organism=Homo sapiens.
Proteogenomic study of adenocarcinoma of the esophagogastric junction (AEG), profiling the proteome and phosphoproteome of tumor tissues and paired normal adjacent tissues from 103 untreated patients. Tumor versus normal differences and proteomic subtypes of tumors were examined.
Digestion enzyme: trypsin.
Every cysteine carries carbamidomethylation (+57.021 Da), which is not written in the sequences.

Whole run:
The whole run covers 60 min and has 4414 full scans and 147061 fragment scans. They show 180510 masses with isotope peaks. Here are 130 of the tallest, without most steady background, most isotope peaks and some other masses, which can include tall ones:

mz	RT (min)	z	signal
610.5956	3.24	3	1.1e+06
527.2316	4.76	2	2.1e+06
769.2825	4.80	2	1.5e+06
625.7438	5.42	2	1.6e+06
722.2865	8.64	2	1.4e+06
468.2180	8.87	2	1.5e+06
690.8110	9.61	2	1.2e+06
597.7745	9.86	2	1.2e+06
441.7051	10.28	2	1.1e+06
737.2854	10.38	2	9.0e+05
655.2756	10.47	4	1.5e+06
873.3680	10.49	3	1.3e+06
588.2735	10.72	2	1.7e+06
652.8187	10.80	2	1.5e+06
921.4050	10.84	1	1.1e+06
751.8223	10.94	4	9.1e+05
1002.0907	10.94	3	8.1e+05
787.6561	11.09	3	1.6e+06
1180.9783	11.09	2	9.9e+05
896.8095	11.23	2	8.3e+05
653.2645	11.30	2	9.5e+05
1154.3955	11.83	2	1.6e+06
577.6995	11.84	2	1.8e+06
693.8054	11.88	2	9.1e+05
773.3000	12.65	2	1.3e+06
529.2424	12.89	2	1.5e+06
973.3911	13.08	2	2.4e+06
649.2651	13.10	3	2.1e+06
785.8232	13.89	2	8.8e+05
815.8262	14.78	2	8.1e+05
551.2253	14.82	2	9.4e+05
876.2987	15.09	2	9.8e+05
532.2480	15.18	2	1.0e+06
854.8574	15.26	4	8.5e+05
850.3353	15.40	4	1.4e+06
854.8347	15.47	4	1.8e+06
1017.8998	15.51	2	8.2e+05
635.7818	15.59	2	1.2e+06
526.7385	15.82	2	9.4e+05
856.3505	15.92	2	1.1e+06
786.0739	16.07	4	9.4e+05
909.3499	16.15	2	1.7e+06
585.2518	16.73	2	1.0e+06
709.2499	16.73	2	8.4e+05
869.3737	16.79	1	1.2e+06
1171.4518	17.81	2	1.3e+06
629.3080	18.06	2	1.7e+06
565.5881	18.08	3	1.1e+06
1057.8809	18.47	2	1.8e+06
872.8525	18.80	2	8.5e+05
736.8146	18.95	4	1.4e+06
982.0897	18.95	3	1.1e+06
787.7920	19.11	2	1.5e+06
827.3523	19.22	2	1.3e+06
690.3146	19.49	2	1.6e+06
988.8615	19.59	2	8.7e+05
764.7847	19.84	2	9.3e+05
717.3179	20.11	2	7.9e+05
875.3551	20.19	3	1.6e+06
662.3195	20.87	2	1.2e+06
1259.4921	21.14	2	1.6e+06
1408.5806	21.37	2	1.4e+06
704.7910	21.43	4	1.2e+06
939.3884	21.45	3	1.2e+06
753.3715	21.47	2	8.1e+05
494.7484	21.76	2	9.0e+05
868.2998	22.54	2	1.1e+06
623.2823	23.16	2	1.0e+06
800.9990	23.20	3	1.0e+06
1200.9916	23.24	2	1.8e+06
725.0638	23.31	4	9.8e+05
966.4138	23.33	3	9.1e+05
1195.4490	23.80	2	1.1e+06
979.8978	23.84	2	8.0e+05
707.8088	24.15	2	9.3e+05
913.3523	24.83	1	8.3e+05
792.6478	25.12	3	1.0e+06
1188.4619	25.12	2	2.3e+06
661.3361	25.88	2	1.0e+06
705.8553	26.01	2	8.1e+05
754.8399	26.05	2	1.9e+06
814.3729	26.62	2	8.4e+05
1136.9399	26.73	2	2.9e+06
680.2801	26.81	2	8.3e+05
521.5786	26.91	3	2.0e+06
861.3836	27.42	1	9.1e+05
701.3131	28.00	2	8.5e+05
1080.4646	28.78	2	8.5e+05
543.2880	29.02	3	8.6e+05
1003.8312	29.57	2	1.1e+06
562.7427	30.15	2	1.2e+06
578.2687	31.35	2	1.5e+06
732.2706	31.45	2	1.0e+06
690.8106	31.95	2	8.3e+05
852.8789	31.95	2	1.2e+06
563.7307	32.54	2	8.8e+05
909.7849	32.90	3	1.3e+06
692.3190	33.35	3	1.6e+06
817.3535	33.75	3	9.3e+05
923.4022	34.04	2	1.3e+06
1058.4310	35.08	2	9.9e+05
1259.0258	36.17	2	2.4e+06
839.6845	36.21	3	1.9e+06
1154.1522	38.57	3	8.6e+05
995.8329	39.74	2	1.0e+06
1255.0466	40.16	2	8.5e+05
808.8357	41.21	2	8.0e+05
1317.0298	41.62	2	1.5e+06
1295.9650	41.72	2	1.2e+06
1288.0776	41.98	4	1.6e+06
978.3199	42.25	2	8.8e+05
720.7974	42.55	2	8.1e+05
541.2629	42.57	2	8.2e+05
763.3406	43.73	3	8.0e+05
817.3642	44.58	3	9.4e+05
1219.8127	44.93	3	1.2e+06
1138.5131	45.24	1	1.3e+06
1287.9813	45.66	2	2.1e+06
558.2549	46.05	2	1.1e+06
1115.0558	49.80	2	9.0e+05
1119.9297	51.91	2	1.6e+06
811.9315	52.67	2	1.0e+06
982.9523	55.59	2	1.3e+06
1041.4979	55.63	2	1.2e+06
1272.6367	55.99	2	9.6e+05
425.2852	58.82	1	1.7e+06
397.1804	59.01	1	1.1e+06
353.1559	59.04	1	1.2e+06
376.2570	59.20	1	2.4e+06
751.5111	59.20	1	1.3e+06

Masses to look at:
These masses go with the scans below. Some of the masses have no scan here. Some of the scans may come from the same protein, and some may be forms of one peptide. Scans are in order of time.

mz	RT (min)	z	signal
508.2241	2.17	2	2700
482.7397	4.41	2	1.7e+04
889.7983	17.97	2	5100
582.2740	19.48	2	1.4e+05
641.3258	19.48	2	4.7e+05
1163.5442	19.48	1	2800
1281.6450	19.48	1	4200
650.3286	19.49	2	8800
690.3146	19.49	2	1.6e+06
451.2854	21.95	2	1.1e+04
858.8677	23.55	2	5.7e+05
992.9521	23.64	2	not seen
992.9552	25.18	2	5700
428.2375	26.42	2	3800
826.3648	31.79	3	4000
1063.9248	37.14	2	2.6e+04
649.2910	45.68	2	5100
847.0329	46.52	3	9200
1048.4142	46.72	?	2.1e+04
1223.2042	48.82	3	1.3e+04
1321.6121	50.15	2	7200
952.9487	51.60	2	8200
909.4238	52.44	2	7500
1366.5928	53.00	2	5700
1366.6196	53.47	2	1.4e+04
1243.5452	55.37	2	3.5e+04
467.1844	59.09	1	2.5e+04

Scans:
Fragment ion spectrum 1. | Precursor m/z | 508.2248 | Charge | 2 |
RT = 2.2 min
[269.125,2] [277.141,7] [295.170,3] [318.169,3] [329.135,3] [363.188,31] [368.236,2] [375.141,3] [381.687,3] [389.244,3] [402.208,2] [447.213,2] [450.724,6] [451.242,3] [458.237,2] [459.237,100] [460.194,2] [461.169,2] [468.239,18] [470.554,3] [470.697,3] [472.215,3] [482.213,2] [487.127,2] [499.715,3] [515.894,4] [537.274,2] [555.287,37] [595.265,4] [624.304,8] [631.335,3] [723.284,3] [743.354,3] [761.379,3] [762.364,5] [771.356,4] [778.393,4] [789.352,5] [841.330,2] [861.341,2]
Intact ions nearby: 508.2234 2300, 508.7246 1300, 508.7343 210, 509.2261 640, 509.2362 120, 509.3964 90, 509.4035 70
Peaks accounted for: b(2)-NH3 277.141 | b(3)-H3PO4 363.188 | y(4) 458.237 | precursor-H3PO4^2 459.237 | b(3) 461.169 | precursor-NH3^2 499.715 | y(5)-H2O 537.274 | y(5) 555.287 | y(6)-H3PO4 624.304 | b(7)-H3PO4 743.354 | y(7)-H3PO4 761.379 | b(7) 841.330
Peptide: RHS[+79.9663]PGPER
Posterior probability: 99%
Source protein: CAP-Gly domain-containing linker protein 2 (CLIP2, Q9UDT6)

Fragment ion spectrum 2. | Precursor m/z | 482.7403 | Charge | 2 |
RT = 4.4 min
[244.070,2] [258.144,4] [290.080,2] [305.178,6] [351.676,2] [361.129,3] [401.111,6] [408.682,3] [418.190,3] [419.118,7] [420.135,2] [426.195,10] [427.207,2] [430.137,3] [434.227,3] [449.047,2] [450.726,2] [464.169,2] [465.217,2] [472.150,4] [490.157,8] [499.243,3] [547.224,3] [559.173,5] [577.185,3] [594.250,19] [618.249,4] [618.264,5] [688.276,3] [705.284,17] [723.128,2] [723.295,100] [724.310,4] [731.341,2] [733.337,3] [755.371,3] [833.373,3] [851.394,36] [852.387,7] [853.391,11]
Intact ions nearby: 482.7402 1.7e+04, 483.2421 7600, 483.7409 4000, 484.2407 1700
Peaks accounted for: int. KE 258.144 | int. EC 290.080 | y(3) 305.178 | int. ECE-H2O 401.111 | int. ECE 419.118 | y(7)^2 426.195 | y(4) 434.227 | int. ECEA 490.157 | y(5) 594.250 | y(6)-H2O 705.284 | y(6) 723.295 | b(6) 731.341 | y(7)-H2O 833.373 | y(7) 851.394
Peptide: LKECEASK
Posterior probability: 99%
Source protein: Olfactomedin-4 (OLFM4, Q6UX06)

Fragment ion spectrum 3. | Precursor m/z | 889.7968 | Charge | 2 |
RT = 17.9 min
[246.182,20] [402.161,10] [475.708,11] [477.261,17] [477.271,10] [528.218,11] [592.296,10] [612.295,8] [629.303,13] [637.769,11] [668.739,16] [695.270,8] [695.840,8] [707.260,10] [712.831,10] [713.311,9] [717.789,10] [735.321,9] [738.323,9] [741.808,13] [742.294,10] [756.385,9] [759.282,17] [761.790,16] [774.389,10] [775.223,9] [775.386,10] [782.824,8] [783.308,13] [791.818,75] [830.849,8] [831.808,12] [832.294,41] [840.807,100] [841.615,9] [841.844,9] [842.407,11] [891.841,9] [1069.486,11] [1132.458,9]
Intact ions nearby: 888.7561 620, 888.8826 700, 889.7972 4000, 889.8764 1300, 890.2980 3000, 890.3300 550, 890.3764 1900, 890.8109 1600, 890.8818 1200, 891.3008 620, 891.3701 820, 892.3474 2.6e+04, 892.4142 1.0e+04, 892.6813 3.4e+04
Peaks accounted for: y(2) 246.182 | b(4) 402.161 | y(5) 477.271 | y(10)-H3PO4^2 528.218 | y(6) 592.296 | y(7) 759.282 | y(14)-H3PO4^2 761.790 | y(8)-H3PO4 774.389 | precursor-H3PO4^2 840.807
Peptide: TGNES[+79.9663]GS[+79.9663]NLS[+79.9663]DSGSVK
Posterior probability: 90%
Source protein: CAP-Gly domain-containing linker protein 2 (CLIP2, Q9UDT6)

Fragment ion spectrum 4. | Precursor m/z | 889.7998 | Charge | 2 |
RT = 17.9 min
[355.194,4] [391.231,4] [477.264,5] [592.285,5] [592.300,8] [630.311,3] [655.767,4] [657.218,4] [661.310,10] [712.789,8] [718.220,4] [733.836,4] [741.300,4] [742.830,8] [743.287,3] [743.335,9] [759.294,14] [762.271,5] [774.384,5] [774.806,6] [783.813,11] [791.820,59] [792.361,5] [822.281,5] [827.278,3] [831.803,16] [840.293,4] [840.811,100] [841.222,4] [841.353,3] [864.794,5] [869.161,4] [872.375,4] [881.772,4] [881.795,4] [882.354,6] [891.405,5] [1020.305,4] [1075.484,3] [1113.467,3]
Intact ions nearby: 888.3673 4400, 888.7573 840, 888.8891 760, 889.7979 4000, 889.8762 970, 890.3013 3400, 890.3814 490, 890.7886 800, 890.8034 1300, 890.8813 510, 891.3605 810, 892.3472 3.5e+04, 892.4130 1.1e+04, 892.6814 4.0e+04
Peaks accounted for: y(5) 477.264 | y(6) 592.300 | y(7)-H3PO4 661.310 | y(7) 759.294 | y(8)-H3PO4 774.384 | precursor-H3PO4^2 840.811 | y(8) 872.375 | b(9) 1020.305
Peptide: TGNES[+79.9663]GS[+79.9663]NLS[+79.9663]DSGSVK
Posterior probability: 40%
Could also be: T[+79.9663]GNES[+79.9663]GSNLS[+79.9663]DSGSVK (20%); T[+79.9663]GNESGS[+79.9663]NLS[+79.9663]DSGSVK (10%)
The doubt is over which residue is modified.
Source protein: CAP-Gly domain-containing linker protein 2 (CLIP2, Q9UDT6), if the peptide is right

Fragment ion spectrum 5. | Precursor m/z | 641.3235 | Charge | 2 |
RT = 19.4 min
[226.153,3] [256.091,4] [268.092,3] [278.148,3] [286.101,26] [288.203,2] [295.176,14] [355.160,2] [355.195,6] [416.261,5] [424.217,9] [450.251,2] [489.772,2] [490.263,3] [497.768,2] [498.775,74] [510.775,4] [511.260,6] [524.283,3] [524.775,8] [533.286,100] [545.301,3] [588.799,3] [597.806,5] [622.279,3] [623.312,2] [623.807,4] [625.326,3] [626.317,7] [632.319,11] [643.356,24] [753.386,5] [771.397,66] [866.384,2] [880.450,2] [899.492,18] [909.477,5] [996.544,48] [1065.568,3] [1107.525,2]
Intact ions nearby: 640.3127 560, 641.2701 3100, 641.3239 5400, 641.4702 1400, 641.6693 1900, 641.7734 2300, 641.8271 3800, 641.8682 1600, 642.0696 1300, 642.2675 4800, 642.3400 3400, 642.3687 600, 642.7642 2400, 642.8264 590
Peaks accounted for: int. PK 226.153 | b(3)-H2O 268.092 | b(3) 286.101 | y(2) 288.203 | int. S[-18.0106]PK 295.176 | int. PEQ 355.160 | int. PKE 355.195 | y(3) 416.261 | int. ES[-18.0106]PK 424.217 | y(7)^2 450.251 | y(8)-H2O^2 489.772 | y(8)-NH3^2 490.263 | y(8)^2 498.775 | y(9)-H2O^2 524.283 | y(9)-NH3^2 524.775 | y(9)^2 533.286 | y(4) 545.301 | y(10)-H2O^2 588.799 | y(10)^2 597.806 | b(6)-H2O 622.279 | y(5)-NH3 625.326 | precursor-H2O^2 632.319 | y(6)-H2O 753.386 | y(6) 771.397 | b(8) 866.384 | y(7) 899.492 | y(8) 996.544 | y(9) 1065.568 | b(10) 1107.525
Peptide: SES[-18.0106]PKEPEQLR
Posterior probability: 90%
Source protein: Heterogeneous nuclear ribonucleoprotein A1 (HNRNPA1, P09651) (or a close relative)

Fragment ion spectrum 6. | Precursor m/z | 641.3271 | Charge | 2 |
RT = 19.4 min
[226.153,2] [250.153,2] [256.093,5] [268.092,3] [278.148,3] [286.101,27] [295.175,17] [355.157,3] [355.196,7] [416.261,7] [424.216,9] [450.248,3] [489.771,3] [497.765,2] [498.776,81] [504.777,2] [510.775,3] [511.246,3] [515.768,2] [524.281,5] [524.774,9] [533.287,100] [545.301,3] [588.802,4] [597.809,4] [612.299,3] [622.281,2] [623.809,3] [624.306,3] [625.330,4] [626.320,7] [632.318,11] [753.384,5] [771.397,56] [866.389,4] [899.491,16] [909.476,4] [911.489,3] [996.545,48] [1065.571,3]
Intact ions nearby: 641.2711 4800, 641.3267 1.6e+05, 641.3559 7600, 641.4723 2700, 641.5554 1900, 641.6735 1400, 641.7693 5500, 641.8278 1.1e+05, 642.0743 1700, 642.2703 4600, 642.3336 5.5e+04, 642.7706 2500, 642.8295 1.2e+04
The same precursor as scan 5 and at about the same time. Shared peaks include that scan's y(6), y(7), y(7)^2, y(8), y(8)^2, y(9), y(9)^2 and y(10)^2.
Peaks accounted for: int. PK 226.153 | b(3)-H2O 268.092 | b(3) 286.101 | int. S[-18.0106]PK 295.175 | int. PEQ 355.157 | int. PKE 355.196 | y(3) 416.261 | int. ES[-18.0106]PK 424.216 | y(7)^2 450.248 | y(8)-H2O^2 489.771 | y(8)^2 498.776 | b(5) 511.246 | y(9)-H2O^2 524.281 | y(9)-NH3^2 524.774 | y(9)^2 533.287 | y(4) 545.301 | y(10)-H2O^2 588.802 | y(10)^2 597.809 | b(6)-H2O 622.281 | y(5)-NH3 625.330 | precursor-H2O^2 632.318 | y(6)-H2O 753.384 | y(6) 771.397 | b(8) 866.389 | y(7) 899.491 | y(8) 996.545 | y(9) 1065.571
Peptide: SES[-18.0106]PKEPEQLR
Posterior probability: 90%
Source protein: Heterogeneous nuclear ribonucleoprotein A1 (HNRNPA1, P09651) (or a close relative)

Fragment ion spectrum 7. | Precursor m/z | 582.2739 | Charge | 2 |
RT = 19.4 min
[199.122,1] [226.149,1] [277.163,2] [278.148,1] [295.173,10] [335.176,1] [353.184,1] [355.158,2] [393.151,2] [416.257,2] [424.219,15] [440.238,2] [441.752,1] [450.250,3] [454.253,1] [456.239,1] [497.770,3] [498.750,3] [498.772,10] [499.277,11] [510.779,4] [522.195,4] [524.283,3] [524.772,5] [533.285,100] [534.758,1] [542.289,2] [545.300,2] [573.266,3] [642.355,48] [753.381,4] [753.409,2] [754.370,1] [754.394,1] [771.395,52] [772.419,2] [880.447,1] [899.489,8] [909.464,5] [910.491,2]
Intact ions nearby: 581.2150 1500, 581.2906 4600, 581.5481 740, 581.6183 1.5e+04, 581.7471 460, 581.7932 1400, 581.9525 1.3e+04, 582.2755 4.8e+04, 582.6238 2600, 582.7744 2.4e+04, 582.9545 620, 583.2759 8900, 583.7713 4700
Against scan 5, this peptide measures about 118.10 Da lighter. The two peak together, so the shorter may have broken off the longer in the ion source. Recurring here: that scan's y(3), y(4), y(6), y(7), y(7)^2 and y(8)^2.
Peaks accounted for: b(3)-H3PO4 295.173 | int. PEQ 355.158 | b(3) 393.151 | y(3) 416.257 | b(4)-H3PO4 424.219 | y(7)^2 450.250 | y(8)^2 498.772 | y(8)^2 iso1 499.277 | b(4) 522.195 | precursor-H3PO4^2 533.285 | y(4) 545.300 | precursor-H2O^2 573.266 | y(5) 642.355 | y(6)-H2O 753.381 | y(6)-NH3 754.370 | y(6) 771.395 | y(7) 899.489
Peptide: S[+79.9663]PKEPEQLR
Posterior probability: 99%
Source protein: Heterogeneous nuclear ribonucleoprotein A1 (HNRNPA1, P09651) (or a close relative)

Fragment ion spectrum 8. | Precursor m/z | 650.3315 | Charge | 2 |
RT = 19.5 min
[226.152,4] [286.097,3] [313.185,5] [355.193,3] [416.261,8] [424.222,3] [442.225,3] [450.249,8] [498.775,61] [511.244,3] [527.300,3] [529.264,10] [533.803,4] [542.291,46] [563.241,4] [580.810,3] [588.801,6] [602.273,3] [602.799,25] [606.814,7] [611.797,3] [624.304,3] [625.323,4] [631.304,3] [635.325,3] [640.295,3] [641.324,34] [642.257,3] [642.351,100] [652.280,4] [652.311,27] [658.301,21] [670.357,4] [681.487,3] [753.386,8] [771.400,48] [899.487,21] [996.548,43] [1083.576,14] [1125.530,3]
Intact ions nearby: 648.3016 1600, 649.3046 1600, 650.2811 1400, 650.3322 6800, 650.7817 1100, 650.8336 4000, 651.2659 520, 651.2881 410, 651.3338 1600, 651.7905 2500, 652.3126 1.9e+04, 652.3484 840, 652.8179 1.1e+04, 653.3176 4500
Relative to scan 6, the neutral mass is about 18.01 Da heavier. Shared peaks include scan 6's y(3), y(6), y(7), y(7)^2, y(8) and y(8)^2. Shifted by that mass, divided by the ion's charge: scan 6's b(5) to 529.264, y(9) to 1083.576, y(9)^2 to 542.291, y(10)^2 to 606.814.
Peaks accounted for: int. PK 226.152 | int. SPK 313.185 | y(3) 416.261 | int. ESPK 442.225 | y(7)^2 450.249 | y(8)^2 498.775 | b(5)-H2O 511.244 | y(4)-H2O 527.300 | b(5) 529.264 | y(9)^2 542.291 | y(10)^2 606.814 | y(5)-NH3 625.323 | b(6)-H2O 640.295 | precursor-H2O^2 641.324 | y(5) 642.351 | b(6) 658.301 | y(6)-H2O 753.386 | y(6) 771.400 | y(7) 899.487 | y(8) 996.548 | y(9) 1083.576 | b(10) 1125.530
Peptide: SESPKEPEQLR
Posterior probability: 99%
Source protein: Heterogeneous nuclear ribonucleoprotein A1 (HNRNPA1, P09651) (or a close relative)

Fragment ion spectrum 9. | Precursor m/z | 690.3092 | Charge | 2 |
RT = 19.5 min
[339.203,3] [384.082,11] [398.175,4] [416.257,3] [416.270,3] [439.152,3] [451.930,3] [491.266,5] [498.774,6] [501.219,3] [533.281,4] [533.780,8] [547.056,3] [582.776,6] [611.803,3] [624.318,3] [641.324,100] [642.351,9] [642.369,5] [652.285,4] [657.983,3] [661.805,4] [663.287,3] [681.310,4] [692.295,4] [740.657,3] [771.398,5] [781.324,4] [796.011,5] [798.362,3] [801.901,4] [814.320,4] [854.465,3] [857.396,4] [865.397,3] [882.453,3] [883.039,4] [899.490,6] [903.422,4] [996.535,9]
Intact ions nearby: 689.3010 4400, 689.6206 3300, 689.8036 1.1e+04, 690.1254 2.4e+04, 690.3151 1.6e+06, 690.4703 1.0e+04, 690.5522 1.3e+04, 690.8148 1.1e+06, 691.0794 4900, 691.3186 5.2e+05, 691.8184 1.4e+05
Relative to scan 8, this peptide measures about 79.96 Da heavier. The peaks in common include that scan's y(3), y(5), y(6), y(7), y(8) and y(8)^2.
Peaks accounted for: b(3) 384.082 | y(3) 416.257 | y(8)^2 498.774 | y(9)-H3PO4^2 533.281 | precursor-H3PO4^2 641.324 | y(5) 642.351 | precursor-H2O^2 681.310 | y(6) 771.398 | y(7)-NH3 882.453 | y(7) 899.490 | y(8) 996.535
Peptide: SES[+79.9663]PKEPEQLR
Posterior probability: 75%
Could also be: S[+79.9663]ESPKEPEQLR (20%)
The doubt is over which residue is modified.
Source protein: Heterogeneous nuclear ribonucleoprotein A1 (HNRNPA1, P09651) (or a close relative)

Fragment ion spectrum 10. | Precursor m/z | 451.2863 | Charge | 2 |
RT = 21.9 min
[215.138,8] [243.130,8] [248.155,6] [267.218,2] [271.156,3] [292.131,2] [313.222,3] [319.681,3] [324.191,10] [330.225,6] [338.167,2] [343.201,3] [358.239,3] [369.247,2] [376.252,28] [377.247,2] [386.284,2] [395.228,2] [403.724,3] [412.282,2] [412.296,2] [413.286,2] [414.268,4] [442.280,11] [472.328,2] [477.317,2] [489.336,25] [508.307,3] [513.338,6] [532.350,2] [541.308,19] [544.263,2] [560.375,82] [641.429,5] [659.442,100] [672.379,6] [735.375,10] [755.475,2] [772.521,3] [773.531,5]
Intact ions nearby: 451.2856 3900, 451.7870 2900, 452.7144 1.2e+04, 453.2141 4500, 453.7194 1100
Peaks accounted for: a(2) 215.138 | b(2) 243.130 | y(2) 248.155 | int. ALK 313.222 | b(3)-H2O 324.191 | y(6)^2 330.225 | y(3)-H2O 358.239 | y(3) 376.252 | b(4)-H2O 395.228 | int. ALKT 414.268 | precursor-H2O^2 442.280 | y(4) 489.336 | b(5)-H2O 508.307 | y(5) 560.375 | y(6)-H2O 641.429 | y(6) 659.442 | b(7) 755.475 | y(7) 772.521
Peptide: EIVALKTK
Posterior probability: 98%
Source protein: Olfactomedin-4 (OLFM4, Q6UX06)

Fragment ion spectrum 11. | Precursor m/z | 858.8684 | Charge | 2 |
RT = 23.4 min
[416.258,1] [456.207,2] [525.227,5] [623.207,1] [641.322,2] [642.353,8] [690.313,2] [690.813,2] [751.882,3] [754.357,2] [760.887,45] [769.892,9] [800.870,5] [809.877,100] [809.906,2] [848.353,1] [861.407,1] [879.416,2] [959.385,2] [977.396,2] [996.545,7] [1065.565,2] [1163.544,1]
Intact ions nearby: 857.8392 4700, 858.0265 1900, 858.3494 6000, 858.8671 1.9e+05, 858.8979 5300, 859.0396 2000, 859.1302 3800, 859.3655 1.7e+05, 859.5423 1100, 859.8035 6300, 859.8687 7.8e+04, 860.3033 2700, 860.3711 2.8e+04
Relative to scan 8, this peptide measures about 417.07 Da heavier. Shared peaks include that scan's y(3), y(5) and y(8).
Peaks accounted for: y(3) 416.258 | b(4)-H3PO4 456.207 | b(5)-H3PO4 623.207 | y(11)-H3PO4^2 641.322 | y(5) 642.353 | y(11)^2 690.313 | y(11)^2 iso1 690.813 | y(12)^2 754.357 | precursor-H3PO4^2 809.877 | b(7)-H3PO4 848.353 | b(8)-H3PO4 977.396 | y(8) 996.545 | y(9)-H3PO4 1065.565 | y(9) 1163.544
Peptide: [+42.0106]-S[+79.9663]KSES[+79.9663]PKEPEQLR
Posterior probability: 99%
Source protein: Heterogeneous nuclear ribonucleoprotein A1 (HNRNPA1, P09651) (or a close relative)

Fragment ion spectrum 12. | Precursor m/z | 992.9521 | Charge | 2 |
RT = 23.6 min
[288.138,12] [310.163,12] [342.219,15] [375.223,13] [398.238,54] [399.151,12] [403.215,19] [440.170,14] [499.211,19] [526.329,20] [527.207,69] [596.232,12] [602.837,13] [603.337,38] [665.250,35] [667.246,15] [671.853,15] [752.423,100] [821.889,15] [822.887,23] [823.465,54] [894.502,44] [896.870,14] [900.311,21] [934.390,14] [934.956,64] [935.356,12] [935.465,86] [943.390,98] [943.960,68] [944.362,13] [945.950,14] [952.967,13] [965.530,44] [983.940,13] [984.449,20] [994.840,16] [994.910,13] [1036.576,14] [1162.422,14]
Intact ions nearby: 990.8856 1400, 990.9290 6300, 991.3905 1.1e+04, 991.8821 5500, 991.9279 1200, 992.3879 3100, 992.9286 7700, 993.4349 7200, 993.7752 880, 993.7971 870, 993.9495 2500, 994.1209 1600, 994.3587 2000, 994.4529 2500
Peaks accounted for: y(4) 398.238 | b(5) 440.170 | a(6) 499.211 | y(5) 526.329 | b(6) 527.207 | b(7)-H2O 596.232 | y(13)^2 602.837 | y(7) 752.423 | y(17)^2 821.889 | y(8) 823.465 | y(9) 894.502 | precursor-H3PO4^2 943.960 | y(10) 965.530 | precursor-H2O^2 983.940 | precursor-NH3^2 984.449 | y(11) 1036.576 | b(13) 1162.422
Peptide: [-17.0265]-QSSGPSSS[+79.9663]PAAAAAPEKPGPK
Posterior probability: 50%
Could also be: [-17.0265]-QSSGPSS[+79.9663]SPAAAAAPEKPGPK (40%); [-17.0265]-QSSGPS[+79.9663]SSPAAAAAPEKPGPK (5%)
The doubt is over which residue is modified.
Source protein: CAP-Gly domain-containing linker protein 2 (CLIP2, Q9UDT6)

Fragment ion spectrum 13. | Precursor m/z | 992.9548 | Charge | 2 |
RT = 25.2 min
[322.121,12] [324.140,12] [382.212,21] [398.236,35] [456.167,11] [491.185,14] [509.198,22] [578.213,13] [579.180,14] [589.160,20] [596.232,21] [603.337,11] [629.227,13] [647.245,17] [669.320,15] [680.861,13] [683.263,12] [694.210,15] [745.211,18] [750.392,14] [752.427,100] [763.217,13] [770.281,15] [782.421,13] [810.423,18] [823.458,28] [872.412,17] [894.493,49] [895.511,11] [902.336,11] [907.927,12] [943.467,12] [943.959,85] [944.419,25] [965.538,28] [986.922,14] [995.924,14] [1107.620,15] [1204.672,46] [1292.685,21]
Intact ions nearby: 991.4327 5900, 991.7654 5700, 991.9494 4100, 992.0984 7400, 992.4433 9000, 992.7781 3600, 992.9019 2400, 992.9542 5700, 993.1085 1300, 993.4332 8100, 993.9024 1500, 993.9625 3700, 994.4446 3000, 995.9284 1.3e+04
Peaks accounted for: y(4) 398.236 | b(6)-H3PO4 509.198 | b(6)-H2O 589.160 | b(7)-H3PO4 596.232 | y(15)-H2O^2 680.861 | b(8)-H3PO4 683.263 | b(7) 694.210 | y(7) 752.427 | b(8)-H2O 763.217 | y(18)^2 810.423 | y(8) 823.458 | y(9) 894.493 | precursor-H3PO4^2 943.959 | y(10) 965.538 | y(12) 1107.620 | y(13) 1204.672
Peptide: [-17.0265]-QSS[+79.9663]GPSSSPAAAAAPEKPGPK
Posterior probability: 40%
Could also be: [-17.0265]-QS[+79.9663]SGPSSSPAAAAAPEKPGPK (20%); [-17.0265]-QSSGPSSS[+79.9663]PAAAAAPEKPGPK (20%); [-17.0265]-QSSGPSS[+79.9663]SPAAAAAPEKPGPK (10%)
The doubt is over which residue is modified.
Source protein: CAP-Gly domain-containing linker protein 2 (CLIP2, Q9UDT6)

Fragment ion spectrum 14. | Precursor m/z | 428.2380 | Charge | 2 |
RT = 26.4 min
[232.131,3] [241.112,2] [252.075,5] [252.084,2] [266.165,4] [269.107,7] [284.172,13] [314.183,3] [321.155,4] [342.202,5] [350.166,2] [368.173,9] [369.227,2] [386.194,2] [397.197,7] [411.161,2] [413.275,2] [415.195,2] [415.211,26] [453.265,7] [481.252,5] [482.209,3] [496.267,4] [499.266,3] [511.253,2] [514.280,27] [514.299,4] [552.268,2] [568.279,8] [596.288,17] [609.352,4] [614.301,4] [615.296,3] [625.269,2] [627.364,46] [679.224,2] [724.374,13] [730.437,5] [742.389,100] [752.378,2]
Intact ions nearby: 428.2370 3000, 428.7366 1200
Peaks accounted for: int. MH-CO 241.112 | int. MH 269.107 | y(2) 284.172 | y(5)^2 314.183 | b(3) 342.202 | int. VMH 368.173 | y(3) 415.211 | y(4)-H2O 496.267 | y(4) 514.280 | y(5) 627.364 | y(6)-H2O 724.374 | y(6) 742.389
Peptide: LDIVMHK
Posterior probability: 95%
Source protein: Olfactomedin-4 (OLFM4, Q6UX06)

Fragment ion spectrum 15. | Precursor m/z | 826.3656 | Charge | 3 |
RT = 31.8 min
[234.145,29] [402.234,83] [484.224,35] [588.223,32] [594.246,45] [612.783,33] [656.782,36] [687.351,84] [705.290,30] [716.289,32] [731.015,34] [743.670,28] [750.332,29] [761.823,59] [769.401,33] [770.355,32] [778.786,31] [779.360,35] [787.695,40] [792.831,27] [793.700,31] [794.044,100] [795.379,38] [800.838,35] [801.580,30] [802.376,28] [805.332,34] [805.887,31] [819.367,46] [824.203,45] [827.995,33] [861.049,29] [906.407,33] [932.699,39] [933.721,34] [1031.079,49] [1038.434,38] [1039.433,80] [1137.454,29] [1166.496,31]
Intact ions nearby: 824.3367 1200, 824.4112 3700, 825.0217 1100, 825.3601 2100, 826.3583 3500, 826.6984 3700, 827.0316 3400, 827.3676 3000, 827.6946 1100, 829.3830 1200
Peaks accounted for: y(2) 234.145 | y(4) 402.234 | y(12)^2 612.783 | y(7) 687.351 | y(8) 802.376 | y(17)^2 906.407 | b(19)^2 1038.434
Peptide: TATS[+79.9663]PKETVEEGVEHDPGMPASK
Posterior probability: 70%
Could also be: T[+79.9663]ATSPKETVEEGVEHDPGMPASK (10%); TAT[+79.9663]SPKETVEEGVEHDPGMPASK (5%)
The doubt is over which residue is modified.
Source protein: Histone-lysine N-methyltransferase, H3 lysine-36 specific (NSD1, Q96L73)

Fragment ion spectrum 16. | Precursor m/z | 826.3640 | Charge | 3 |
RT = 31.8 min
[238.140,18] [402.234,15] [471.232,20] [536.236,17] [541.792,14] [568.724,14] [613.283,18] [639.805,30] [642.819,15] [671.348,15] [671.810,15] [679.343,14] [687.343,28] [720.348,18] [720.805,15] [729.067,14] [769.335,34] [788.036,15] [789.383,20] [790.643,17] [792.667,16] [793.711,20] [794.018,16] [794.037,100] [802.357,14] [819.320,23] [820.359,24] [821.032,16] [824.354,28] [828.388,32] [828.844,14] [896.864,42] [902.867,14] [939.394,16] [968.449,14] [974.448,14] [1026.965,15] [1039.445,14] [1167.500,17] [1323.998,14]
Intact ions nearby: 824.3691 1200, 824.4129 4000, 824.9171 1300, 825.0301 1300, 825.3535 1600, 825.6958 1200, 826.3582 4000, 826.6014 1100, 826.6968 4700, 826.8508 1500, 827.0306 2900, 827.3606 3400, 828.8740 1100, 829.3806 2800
Peaks accounted for: y(4) 402.234 | y(7) 687.343 | b(15)-H3PO4^2 789.383 | precursor-H3PO4^3 793.711 | precursor-H2O^3 820.359
Peptide: TATS[+79.9663]PKETVEEGVEHDPGMPASK
Posterior probability: 45%
Could also be: T[+79.9663]ATSPKETVEEGVEHDPGMPASK (5%)
The doubt is over which residue is modified.
Source protein: Histone-lysine N-methyltransferase, H3 lysine-36 specific (NSD1, Q96L73), if the peptide is right

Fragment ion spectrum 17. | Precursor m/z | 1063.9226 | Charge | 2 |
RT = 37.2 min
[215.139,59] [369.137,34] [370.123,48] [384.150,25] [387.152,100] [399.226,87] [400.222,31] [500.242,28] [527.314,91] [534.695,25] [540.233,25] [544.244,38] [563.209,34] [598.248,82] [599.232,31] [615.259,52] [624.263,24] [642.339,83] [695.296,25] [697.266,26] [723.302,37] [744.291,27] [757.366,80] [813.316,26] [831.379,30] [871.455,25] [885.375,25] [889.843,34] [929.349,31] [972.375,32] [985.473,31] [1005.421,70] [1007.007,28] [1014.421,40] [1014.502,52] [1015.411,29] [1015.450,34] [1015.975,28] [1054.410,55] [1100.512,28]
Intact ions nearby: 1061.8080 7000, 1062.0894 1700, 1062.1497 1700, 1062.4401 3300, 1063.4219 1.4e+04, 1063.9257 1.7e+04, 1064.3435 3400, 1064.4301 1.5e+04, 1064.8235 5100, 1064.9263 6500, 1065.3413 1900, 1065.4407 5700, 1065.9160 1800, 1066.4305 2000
Peaks accounted for: none made
Peptide: unassigned

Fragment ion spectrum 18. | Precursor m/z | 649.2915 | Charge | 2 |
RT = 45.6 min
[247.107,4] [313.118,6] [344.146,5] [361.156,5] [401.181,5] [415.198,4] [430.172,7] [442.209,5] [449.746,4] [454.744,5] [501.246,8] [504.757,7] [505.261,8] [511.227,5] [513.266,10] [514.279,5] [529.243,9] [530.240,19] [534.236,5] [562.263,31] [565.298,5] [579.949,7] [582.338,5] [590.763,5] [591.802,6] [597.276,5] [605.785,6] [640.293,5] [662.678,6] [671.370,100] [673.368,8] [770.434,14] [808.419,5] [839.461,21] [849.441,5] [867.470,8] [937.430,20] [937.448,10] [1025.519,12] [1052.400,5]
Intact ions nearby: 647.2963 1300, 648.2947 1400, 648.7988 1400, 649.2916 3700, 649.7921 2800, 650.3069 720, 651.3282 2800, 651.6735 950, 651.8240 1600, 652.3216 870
Peaks accounted for: b(3) 361.156 | b(4)-H3PO4 430.172 | y(9)-H3PO4^2 513.266 | b(5)-H3PO4 529.243 | y(9)^2 562.263 | y(10)-NH3^2 597.276 | y(10)^2 605.785 | precursor-H2O^2 640.293 | y(6) 671.370 | y(7) 770.434 | y(8)-H3PO4 839.461 | y(8) 937.448
Peptide: SSWS[+79.9663]VPDALQK
Posterior probability: 99%
Source protein: Stromal interaction molecule 2 (STIM2, Q9P246)

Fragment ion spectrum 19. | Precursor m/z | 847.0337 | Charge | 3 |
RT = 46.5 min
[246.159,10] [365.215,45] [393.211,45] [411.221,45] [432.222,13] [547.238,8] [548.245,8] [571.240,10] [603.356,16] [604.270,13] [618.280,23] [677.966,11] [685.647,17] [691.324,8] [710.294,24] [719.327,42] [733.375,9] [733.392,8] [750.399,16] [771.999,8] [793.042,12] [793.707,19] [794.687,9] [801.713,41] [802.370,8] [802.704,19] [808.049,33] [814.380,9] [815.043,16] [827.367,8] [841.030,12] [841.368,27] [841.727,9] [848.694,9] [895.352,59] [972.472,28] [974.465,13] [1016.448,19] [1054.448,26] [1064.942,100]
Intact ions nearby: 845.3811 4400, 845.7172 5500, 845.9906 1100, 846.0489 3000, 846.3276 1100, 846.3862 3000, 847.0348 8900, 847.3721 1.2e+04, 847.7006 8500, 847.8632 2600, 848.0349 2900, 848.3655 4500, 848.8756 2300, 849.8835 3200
Peaks accounted for: none made
Peptide: not identified

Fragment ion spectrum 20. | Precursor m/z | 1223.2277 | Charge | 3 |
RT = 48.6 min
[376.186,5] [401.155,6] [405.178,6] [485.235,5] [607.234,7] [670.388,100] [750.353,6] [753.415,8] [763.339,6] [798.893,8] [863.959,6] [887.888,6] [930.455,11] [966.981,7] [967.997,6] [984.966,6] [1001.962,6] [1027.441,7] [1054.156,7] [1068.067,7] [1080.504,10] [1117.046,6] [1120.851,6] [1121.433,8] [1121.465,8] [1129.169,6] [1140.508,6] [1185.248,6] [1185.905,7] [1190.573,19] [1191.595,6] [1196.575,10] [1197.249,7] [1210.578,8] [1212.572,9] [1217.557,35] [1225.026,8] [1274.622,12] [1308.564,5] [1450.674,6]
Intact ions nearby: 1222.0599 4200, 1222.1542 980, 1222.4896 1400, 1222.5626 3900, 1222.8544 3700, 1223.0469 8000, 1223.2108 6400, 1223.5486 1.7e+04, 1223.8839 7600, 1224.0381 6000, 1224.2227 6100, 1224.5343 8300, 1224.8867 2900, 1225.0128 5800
Peaks accounted for: y(6) 670.388 | y(7)-H3PO4 753.415 | y(17)^2 930.455 | y(10) 1080.504 | b(12) 1121.465 | precursor-H3PO4^3 1190.573 | precursor-NH3^3 1217.557 | b(30)-H3PO4^2 1450.674
Peptide: [-17.0265]-QPTAEGSGSDAHSVESLTAQNLSLHSGTAT[+79.9663]PPLTSR
Posterior probability: 45%
Source protein: CAP-Gly domain-containing linker protein 2 (CLIP2, Q9UDT6), if the peptide is right

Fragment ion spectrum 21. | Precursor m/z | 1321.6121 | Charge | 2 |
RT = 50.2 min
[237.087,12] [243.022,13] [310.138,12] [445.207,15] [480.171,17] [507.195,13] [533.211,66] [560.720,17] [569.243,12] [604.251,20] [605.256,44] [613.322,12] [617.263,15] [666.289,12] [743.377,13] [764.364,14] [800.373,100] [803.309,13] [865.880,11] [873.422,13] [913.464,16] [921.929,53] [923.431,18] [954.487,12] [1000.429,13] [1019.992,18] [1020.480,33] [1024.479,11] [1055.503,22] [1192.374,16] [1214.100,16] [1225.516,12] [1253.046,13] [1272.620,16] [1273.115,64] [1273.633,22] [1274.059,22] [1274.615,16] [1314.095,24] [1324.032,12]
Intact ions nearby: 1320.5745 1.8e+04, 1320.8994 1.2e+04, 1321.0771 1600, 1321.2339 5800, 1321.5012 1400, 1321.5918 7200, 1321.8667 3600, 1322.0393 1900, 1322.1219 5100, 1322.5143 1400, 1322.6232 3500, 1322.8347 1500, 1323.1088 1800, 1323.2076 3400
Peaks accounted for: y(5) 533.211 | y(6) 604.251 | y(8) 800.373 | b(7)-H2O 803.309 | y(9) 913.464 | b(16)^2 921.929 | b(18)^2 1019.992 | b(19)^2 1055.503 | precursor-H3PO4^2 1272.620
Peptide: RGQS[+79.9663]PQSSPDLPVHYIPVAPDSNT
Posterior probability: 35%
Could also be: RGQSPQSS[+79.9663]PDLPVHYIPVAPDSNT (15%); RGQSPQS[+79.9663]SPDLPVHYIPVAPDSNT (10%)
The doubt is over which residue is modified.
Source protein: C-X-C motif chemokine 16 (CXCL16, Q9H2A7), if the peptide is right

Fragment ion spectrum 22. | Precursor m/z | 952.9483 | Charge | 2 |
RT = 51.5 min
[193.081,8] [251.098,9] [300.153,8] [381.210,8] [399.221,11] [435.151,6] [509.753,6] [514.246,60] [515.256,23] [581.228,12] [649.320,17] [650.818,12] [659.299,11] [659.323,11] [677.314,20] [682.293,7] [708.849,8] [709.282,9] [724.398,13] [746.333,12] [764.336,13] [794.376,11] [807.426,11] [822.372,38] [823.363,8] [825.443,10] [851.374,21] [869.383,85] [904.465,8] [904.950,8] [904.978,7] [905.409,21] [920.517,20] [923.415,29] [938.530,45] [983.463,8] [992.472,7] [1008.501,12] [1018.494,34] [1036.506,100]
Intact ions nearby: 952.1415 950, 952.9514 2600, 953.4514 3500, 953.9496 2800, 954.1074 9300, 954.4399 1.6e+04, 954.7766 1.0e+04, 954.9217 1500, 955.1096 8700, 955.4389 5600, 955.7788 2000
Peaks accounted for: y(2) 193.081 | int. PTT 300.153 | int. PTTV 399.221 | b(9)-H2O^2 509.753 | int. PTTVD 514.246 | b(5) 581.228 | b(12)-H2O^2 659.323 | int. PTTVDY 677.314 | b(13)-H2O^2 708.849 | b(6) 709.282 | b(7)-H3PO4 724.398 | a(7) 794.376 | b(7) 822.372 | b(8)-H3PO4 825.443 | y(8)-H2O 851.374 | y(8) 869.383 | b(8)-H2O 905.409 | b(8) 923.415 | b(9)-H3PO4 938.530 | a(9) 1008.501 | b(9)-H2O 1018.494 | b(9) 1036.506
Peptide: KLS[+79.9663]GDQITLPTTVDYSS
Posterior probability: 90%
Source protein: Receptor-binding cancer antigen expressed on SiSo cells (EBAG9, O00559)

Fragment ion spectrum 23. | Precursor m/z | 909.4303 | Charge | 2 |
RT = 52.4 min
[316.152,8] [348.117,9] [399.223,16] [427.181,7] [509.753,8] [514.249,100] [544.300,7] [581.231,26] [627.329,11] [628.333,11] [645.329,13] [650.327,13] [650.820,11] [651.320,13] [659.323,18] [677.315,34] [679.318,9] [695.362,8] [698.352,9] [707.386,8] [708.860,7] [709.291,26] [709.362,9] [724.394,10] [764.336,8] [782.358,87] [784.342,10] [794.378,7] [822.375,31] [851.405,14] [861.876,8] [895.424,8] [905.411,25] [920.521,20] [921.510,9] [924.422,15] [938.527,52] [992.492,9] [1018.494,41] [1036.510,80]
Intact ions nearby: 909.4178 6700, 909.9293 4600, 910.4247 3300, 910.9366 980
Against scan 22, the neutral mass is about 87.04 Da lighter. Shared peaks include that scan's b(5), b(6), b(7) and b(9). Moved by the same mass: that scan's y(8) to 782.358 (y(7) here).
Peaks accounted for: int. TVD 316.152 | int. PTTV 399.223 | b(9)-H2O^2 509.753 | int. PTTVD 514.249 | b(5) 581.231 | b(12)-H2O^2 659.323 | int. PTTVDY 677.315 | b(13)-H2O^2 708.860 | b(6) 709.291 | b(13)-NH3^2 709.362 | b(7)-H3PO4 724.394 | y(7)-H2O 764.336 | y(7) 782.358 | a(7) 794.378 | b(7) 822.375 | b(8)-H2O 905.411 | b(9)-H3PO4 938.527 | b(9)-H2O 1018.494 | b(9) 1036.510
Peptide: KLS[+79.9663]GDQITLPTTVDYS
Posterior probability: 90%
Source protein: Receptor-binding cancer antigen expressed on SiSo cells (EBAG9, O00559)

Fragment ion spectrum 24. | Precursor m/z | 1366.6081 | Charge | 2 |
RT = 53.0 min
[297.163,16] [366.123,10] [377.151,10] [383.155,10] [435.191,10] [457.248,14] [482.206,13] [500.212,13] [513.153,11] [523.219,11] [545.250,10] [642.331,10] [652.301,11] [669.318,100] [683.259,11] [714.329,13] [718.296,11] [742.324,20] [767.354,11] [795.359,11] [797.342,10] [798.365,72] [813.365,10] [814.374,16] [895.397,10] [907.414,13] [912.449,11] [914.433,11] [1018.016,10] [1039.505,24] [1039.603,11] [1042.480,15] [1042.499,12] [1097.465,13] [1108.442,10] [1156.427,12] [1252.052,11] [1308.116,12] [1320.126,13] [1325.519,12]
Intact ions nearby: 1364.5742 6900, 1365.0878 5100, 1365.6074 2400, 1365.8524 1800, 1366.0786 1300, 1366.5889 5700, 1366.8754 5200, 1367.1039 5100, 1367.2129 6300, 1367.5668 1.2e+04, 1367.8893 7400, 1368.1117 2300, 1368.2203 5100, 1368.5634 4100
Peaks accounted for: y(3) 457.248 | int. PDYF 523.219 | y(5)-NH3 652.301 | y(5) 669.318 | b(8) 742.324 | b(9)-H2O 795.359 | y(6) 798.365 | b(9) 813.365 | b(10) 914.433 | y(8) 1039.505 | b(11) 1042.480
Peptide: IEGGN[+0.9840]GNVATQQNS[+79.9663]LEQLEPDYFK
Posterior probability: 75%
Could also be: IEGGNGN[+0.9840]VATQQNS[+79.9663]LEQLEPDYFK (10%)
Source protein: Receptor-binding cancer antigen expressed on SiSo cells (EBAG9, O00559)

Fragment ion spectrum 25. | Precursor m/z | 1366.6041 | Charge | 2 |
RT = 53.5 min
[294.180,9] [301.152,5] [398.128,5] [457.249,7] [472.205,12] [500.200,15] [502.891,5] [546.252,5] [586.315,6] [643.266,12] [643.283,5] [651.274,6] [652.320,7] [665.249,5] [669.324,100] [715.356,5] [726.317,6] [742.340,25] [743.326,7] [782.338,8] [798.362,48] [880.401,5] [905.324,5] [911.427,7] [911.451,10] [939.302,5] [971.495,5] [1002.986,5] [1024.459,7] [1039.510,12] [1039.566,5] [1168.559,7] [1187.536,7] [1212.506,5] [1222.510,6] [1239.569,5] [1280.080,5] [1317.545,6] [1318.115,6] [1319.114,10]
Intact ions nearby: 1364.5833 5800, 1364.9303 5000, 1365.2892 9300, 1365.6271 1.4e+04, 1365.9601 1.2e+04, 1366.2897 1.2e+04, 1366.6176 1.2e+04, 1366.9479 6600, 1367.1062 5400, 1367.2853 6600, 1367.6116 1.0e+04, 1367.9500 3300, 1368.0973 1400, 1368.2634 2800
Peaks accounted for: y(2) 294.180 | y(3) 457.249 | b(5) 472.205 | b(7) 643.266 | y(5) 669.324 | b(8) 742.340 | y(6) 798.362 | y(15)-H3PO4^2 911.427 | y(7) 911.451 | b(11)-H3PO4 1024.459 | y(8) 1039.510 | y(9) 1168.559
Peptide: IEGGN[+0.9840]GNVAT[+79.9663]QQNSLEQLEPDYFK
Posterior probability: 90%
Source protein: Receptor-binding cancer antigen expressed on SiSo cells (EBAG9, O00559)

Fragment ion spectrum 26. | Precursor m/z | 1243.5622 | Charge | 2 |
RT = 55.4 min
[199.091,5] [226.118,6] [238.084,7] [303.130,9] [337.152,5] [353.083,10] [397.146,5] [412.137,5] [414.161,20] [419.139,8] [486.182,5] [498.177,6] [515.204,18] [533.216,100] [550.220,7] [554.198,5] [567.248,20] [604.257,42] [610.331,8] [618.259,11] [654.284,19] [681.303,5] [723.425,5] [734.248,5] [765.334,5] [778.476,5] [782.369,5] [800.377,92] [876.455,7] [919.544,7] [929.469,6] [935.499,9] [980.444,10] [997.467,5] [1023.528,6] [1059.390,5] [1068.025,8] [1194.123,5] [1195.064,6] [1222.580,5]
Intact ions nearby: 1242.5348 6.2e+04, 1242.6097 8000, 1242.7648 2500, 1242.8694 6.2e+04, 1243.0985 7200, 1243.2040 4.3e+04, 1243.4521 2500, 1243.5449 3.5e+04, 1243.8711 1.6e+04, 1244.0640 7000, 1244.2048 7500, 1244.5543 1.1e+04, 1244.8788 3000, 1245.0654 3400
Peaks accounted for: int. PQ 226.118 | y(3)-H2O 303.130 | b(3) 353.083 | int. PDSN 414.161 | y(4)-NH3 419.139 | y(5)-H2O 515.204 | y(5) 533.216 | b(6)-H3PO4 567.248 | y(6) 604.257 | int. PVHYI 610.331 | b(7)-H3PO4 654.284 | b(7)-H2O 734.248 | y(8)-H2O 782.369 | y(8) 800.377
Peptide: GQS[+79.9663]PQSSPDLPVHYIPVAPDSNT
Posterior probability: 60%
Could also be: GQSPQSS[+79.9663]PDLPVHYIPVAPDSNT (20%); GQSPQS[+79.9663]SPDLPVHYIPVAPDSNT (5%)
The doubt is over which residue is modified.
Source protein: C-X-C motif chemokine 16 (CXCL16, Q9H2A7)

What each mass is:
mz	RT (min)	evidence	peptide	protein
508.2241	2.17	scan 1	RHS[+79.9663]PGPER	CLIP2
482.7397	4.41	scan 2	LKECEASK	OLFM4
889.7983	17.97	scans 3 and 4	TGNES[+79.9663]GS[+79.9663]NLS[+79.9663]DSGSVK	CLIP2
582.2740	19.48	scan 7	S[+79.9663]PKEPEQLR	HNRNPA1 (or a close relative)
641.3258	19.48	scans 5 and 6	SES[-18.0106]PKEPEQLR	HNRNPA1 (or a close relative)
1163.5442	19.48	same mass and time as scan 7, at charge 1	S[+79.9663]PKEPEQLR	HNRNPA1 (or a close relative)
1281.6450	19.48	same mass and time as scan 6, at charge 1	SES[-18.0106]PKEPEQLR	HNRNPA1 (or a close relative)
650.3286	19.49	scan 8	SESPKEPEQLR	HNRNPA1 (or a close relative)
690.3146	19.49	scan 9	SES[+79.9663]PKEPEQLR (site uncertain)	HNRNPA1 (or a close relative)
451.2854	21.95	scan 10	EIVALKTK	OLFM4
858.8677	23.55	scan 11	[+42.0106]-S[+79.9663]KSES[+79.9663]PKEPEQLR	HNRNPA1 (or a close relative)
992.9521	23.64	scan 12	[-17.0265]-QSSGPSSS[+79.9663]PAAAAAPEKPGPK (site uncertain)	CLIP2
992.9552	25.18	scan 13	[-17.0265]-QSS[+79.9663]GPSSSPAAAAAPEKPGPK (site uncertain)	CLIP2
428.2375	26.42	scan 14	LDIVMHK	OLFM4
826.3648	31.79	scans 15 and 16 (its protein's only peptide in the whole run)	TATS[+79.9663]PKETVEEGVEHDPGMPASK (site uncertain)	NSD1 (rests on one peptide)
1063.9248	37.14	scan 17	unassigned	-
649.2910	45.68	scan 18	SSWS[+79.9663]VPDALQK	STIM2
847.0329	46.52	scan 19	unassigned	-
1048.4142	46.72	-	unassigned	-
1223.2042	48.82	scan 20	[-17.0265]-QPTAEGSGSDAHSVESLTAQNLSLHSGTAT[+79.9663]PPLTSR (only a guess)	CLIP2, if the peptide is right
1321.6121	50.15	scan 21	RGQS[+79.9663]PQSSPDLPVHYIPVAPDSNT (only a guess)	CXCL16, if the peptide is right
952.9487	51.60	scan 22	KLS[+79.9663]GDQITLPTTVDYSS	EBAG9
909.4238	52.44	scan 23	KLS[+79.9663]GDQITLPTTVDYS	EBAG9
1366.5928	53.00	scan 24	IEGGN[+0.9840]GNVATQQNS[+79.9663]LEQLEPDYFK (uncertain)	EBAG9
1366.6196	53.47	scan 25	IEGGN[+0.9840]GNVAT[+79.9663]QQNSLEQLEPDYFK	EBAG9
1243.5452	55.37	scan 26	GQS[+79.9663]PQSSPDLPVHYIPVAPDSNT (site uncertain)	CXCL16
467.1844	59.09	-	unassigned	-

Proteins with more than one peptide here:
- Scans 1, 3, 12 and 13: 3 peptides of CAP-Gly domain-containing linker protein 2 (CLIP2, Q9UDT6). These scans cover residues 47-67, 198-213 and 921-928 of its 1046 residues. Scans 4 and 20 may belong here too.
- Scans 2, 10 and 14: 3 peptides of Olfactomedin-4 (OLFM4, Q6UX06). These scans cover residues 215-230 and 467-473 of its 510 residues.
- Scans 5, 6, 7, 8, 9 and 11: 3 peptides of Heterogeneous nuclear ribonucleoprotein A1 (HNRNPA1, P09651). These scans cover residues 2-14 of its 372 residues. Each could also come from a close relative.
- Scans 22, 23, 24 and 25: 3 peptides of Receptor-binding cancer antigen expressed on SiSo cells (EBAG9, O00559). These scans cover residues 34-50 and 73-96 of its 213 residues.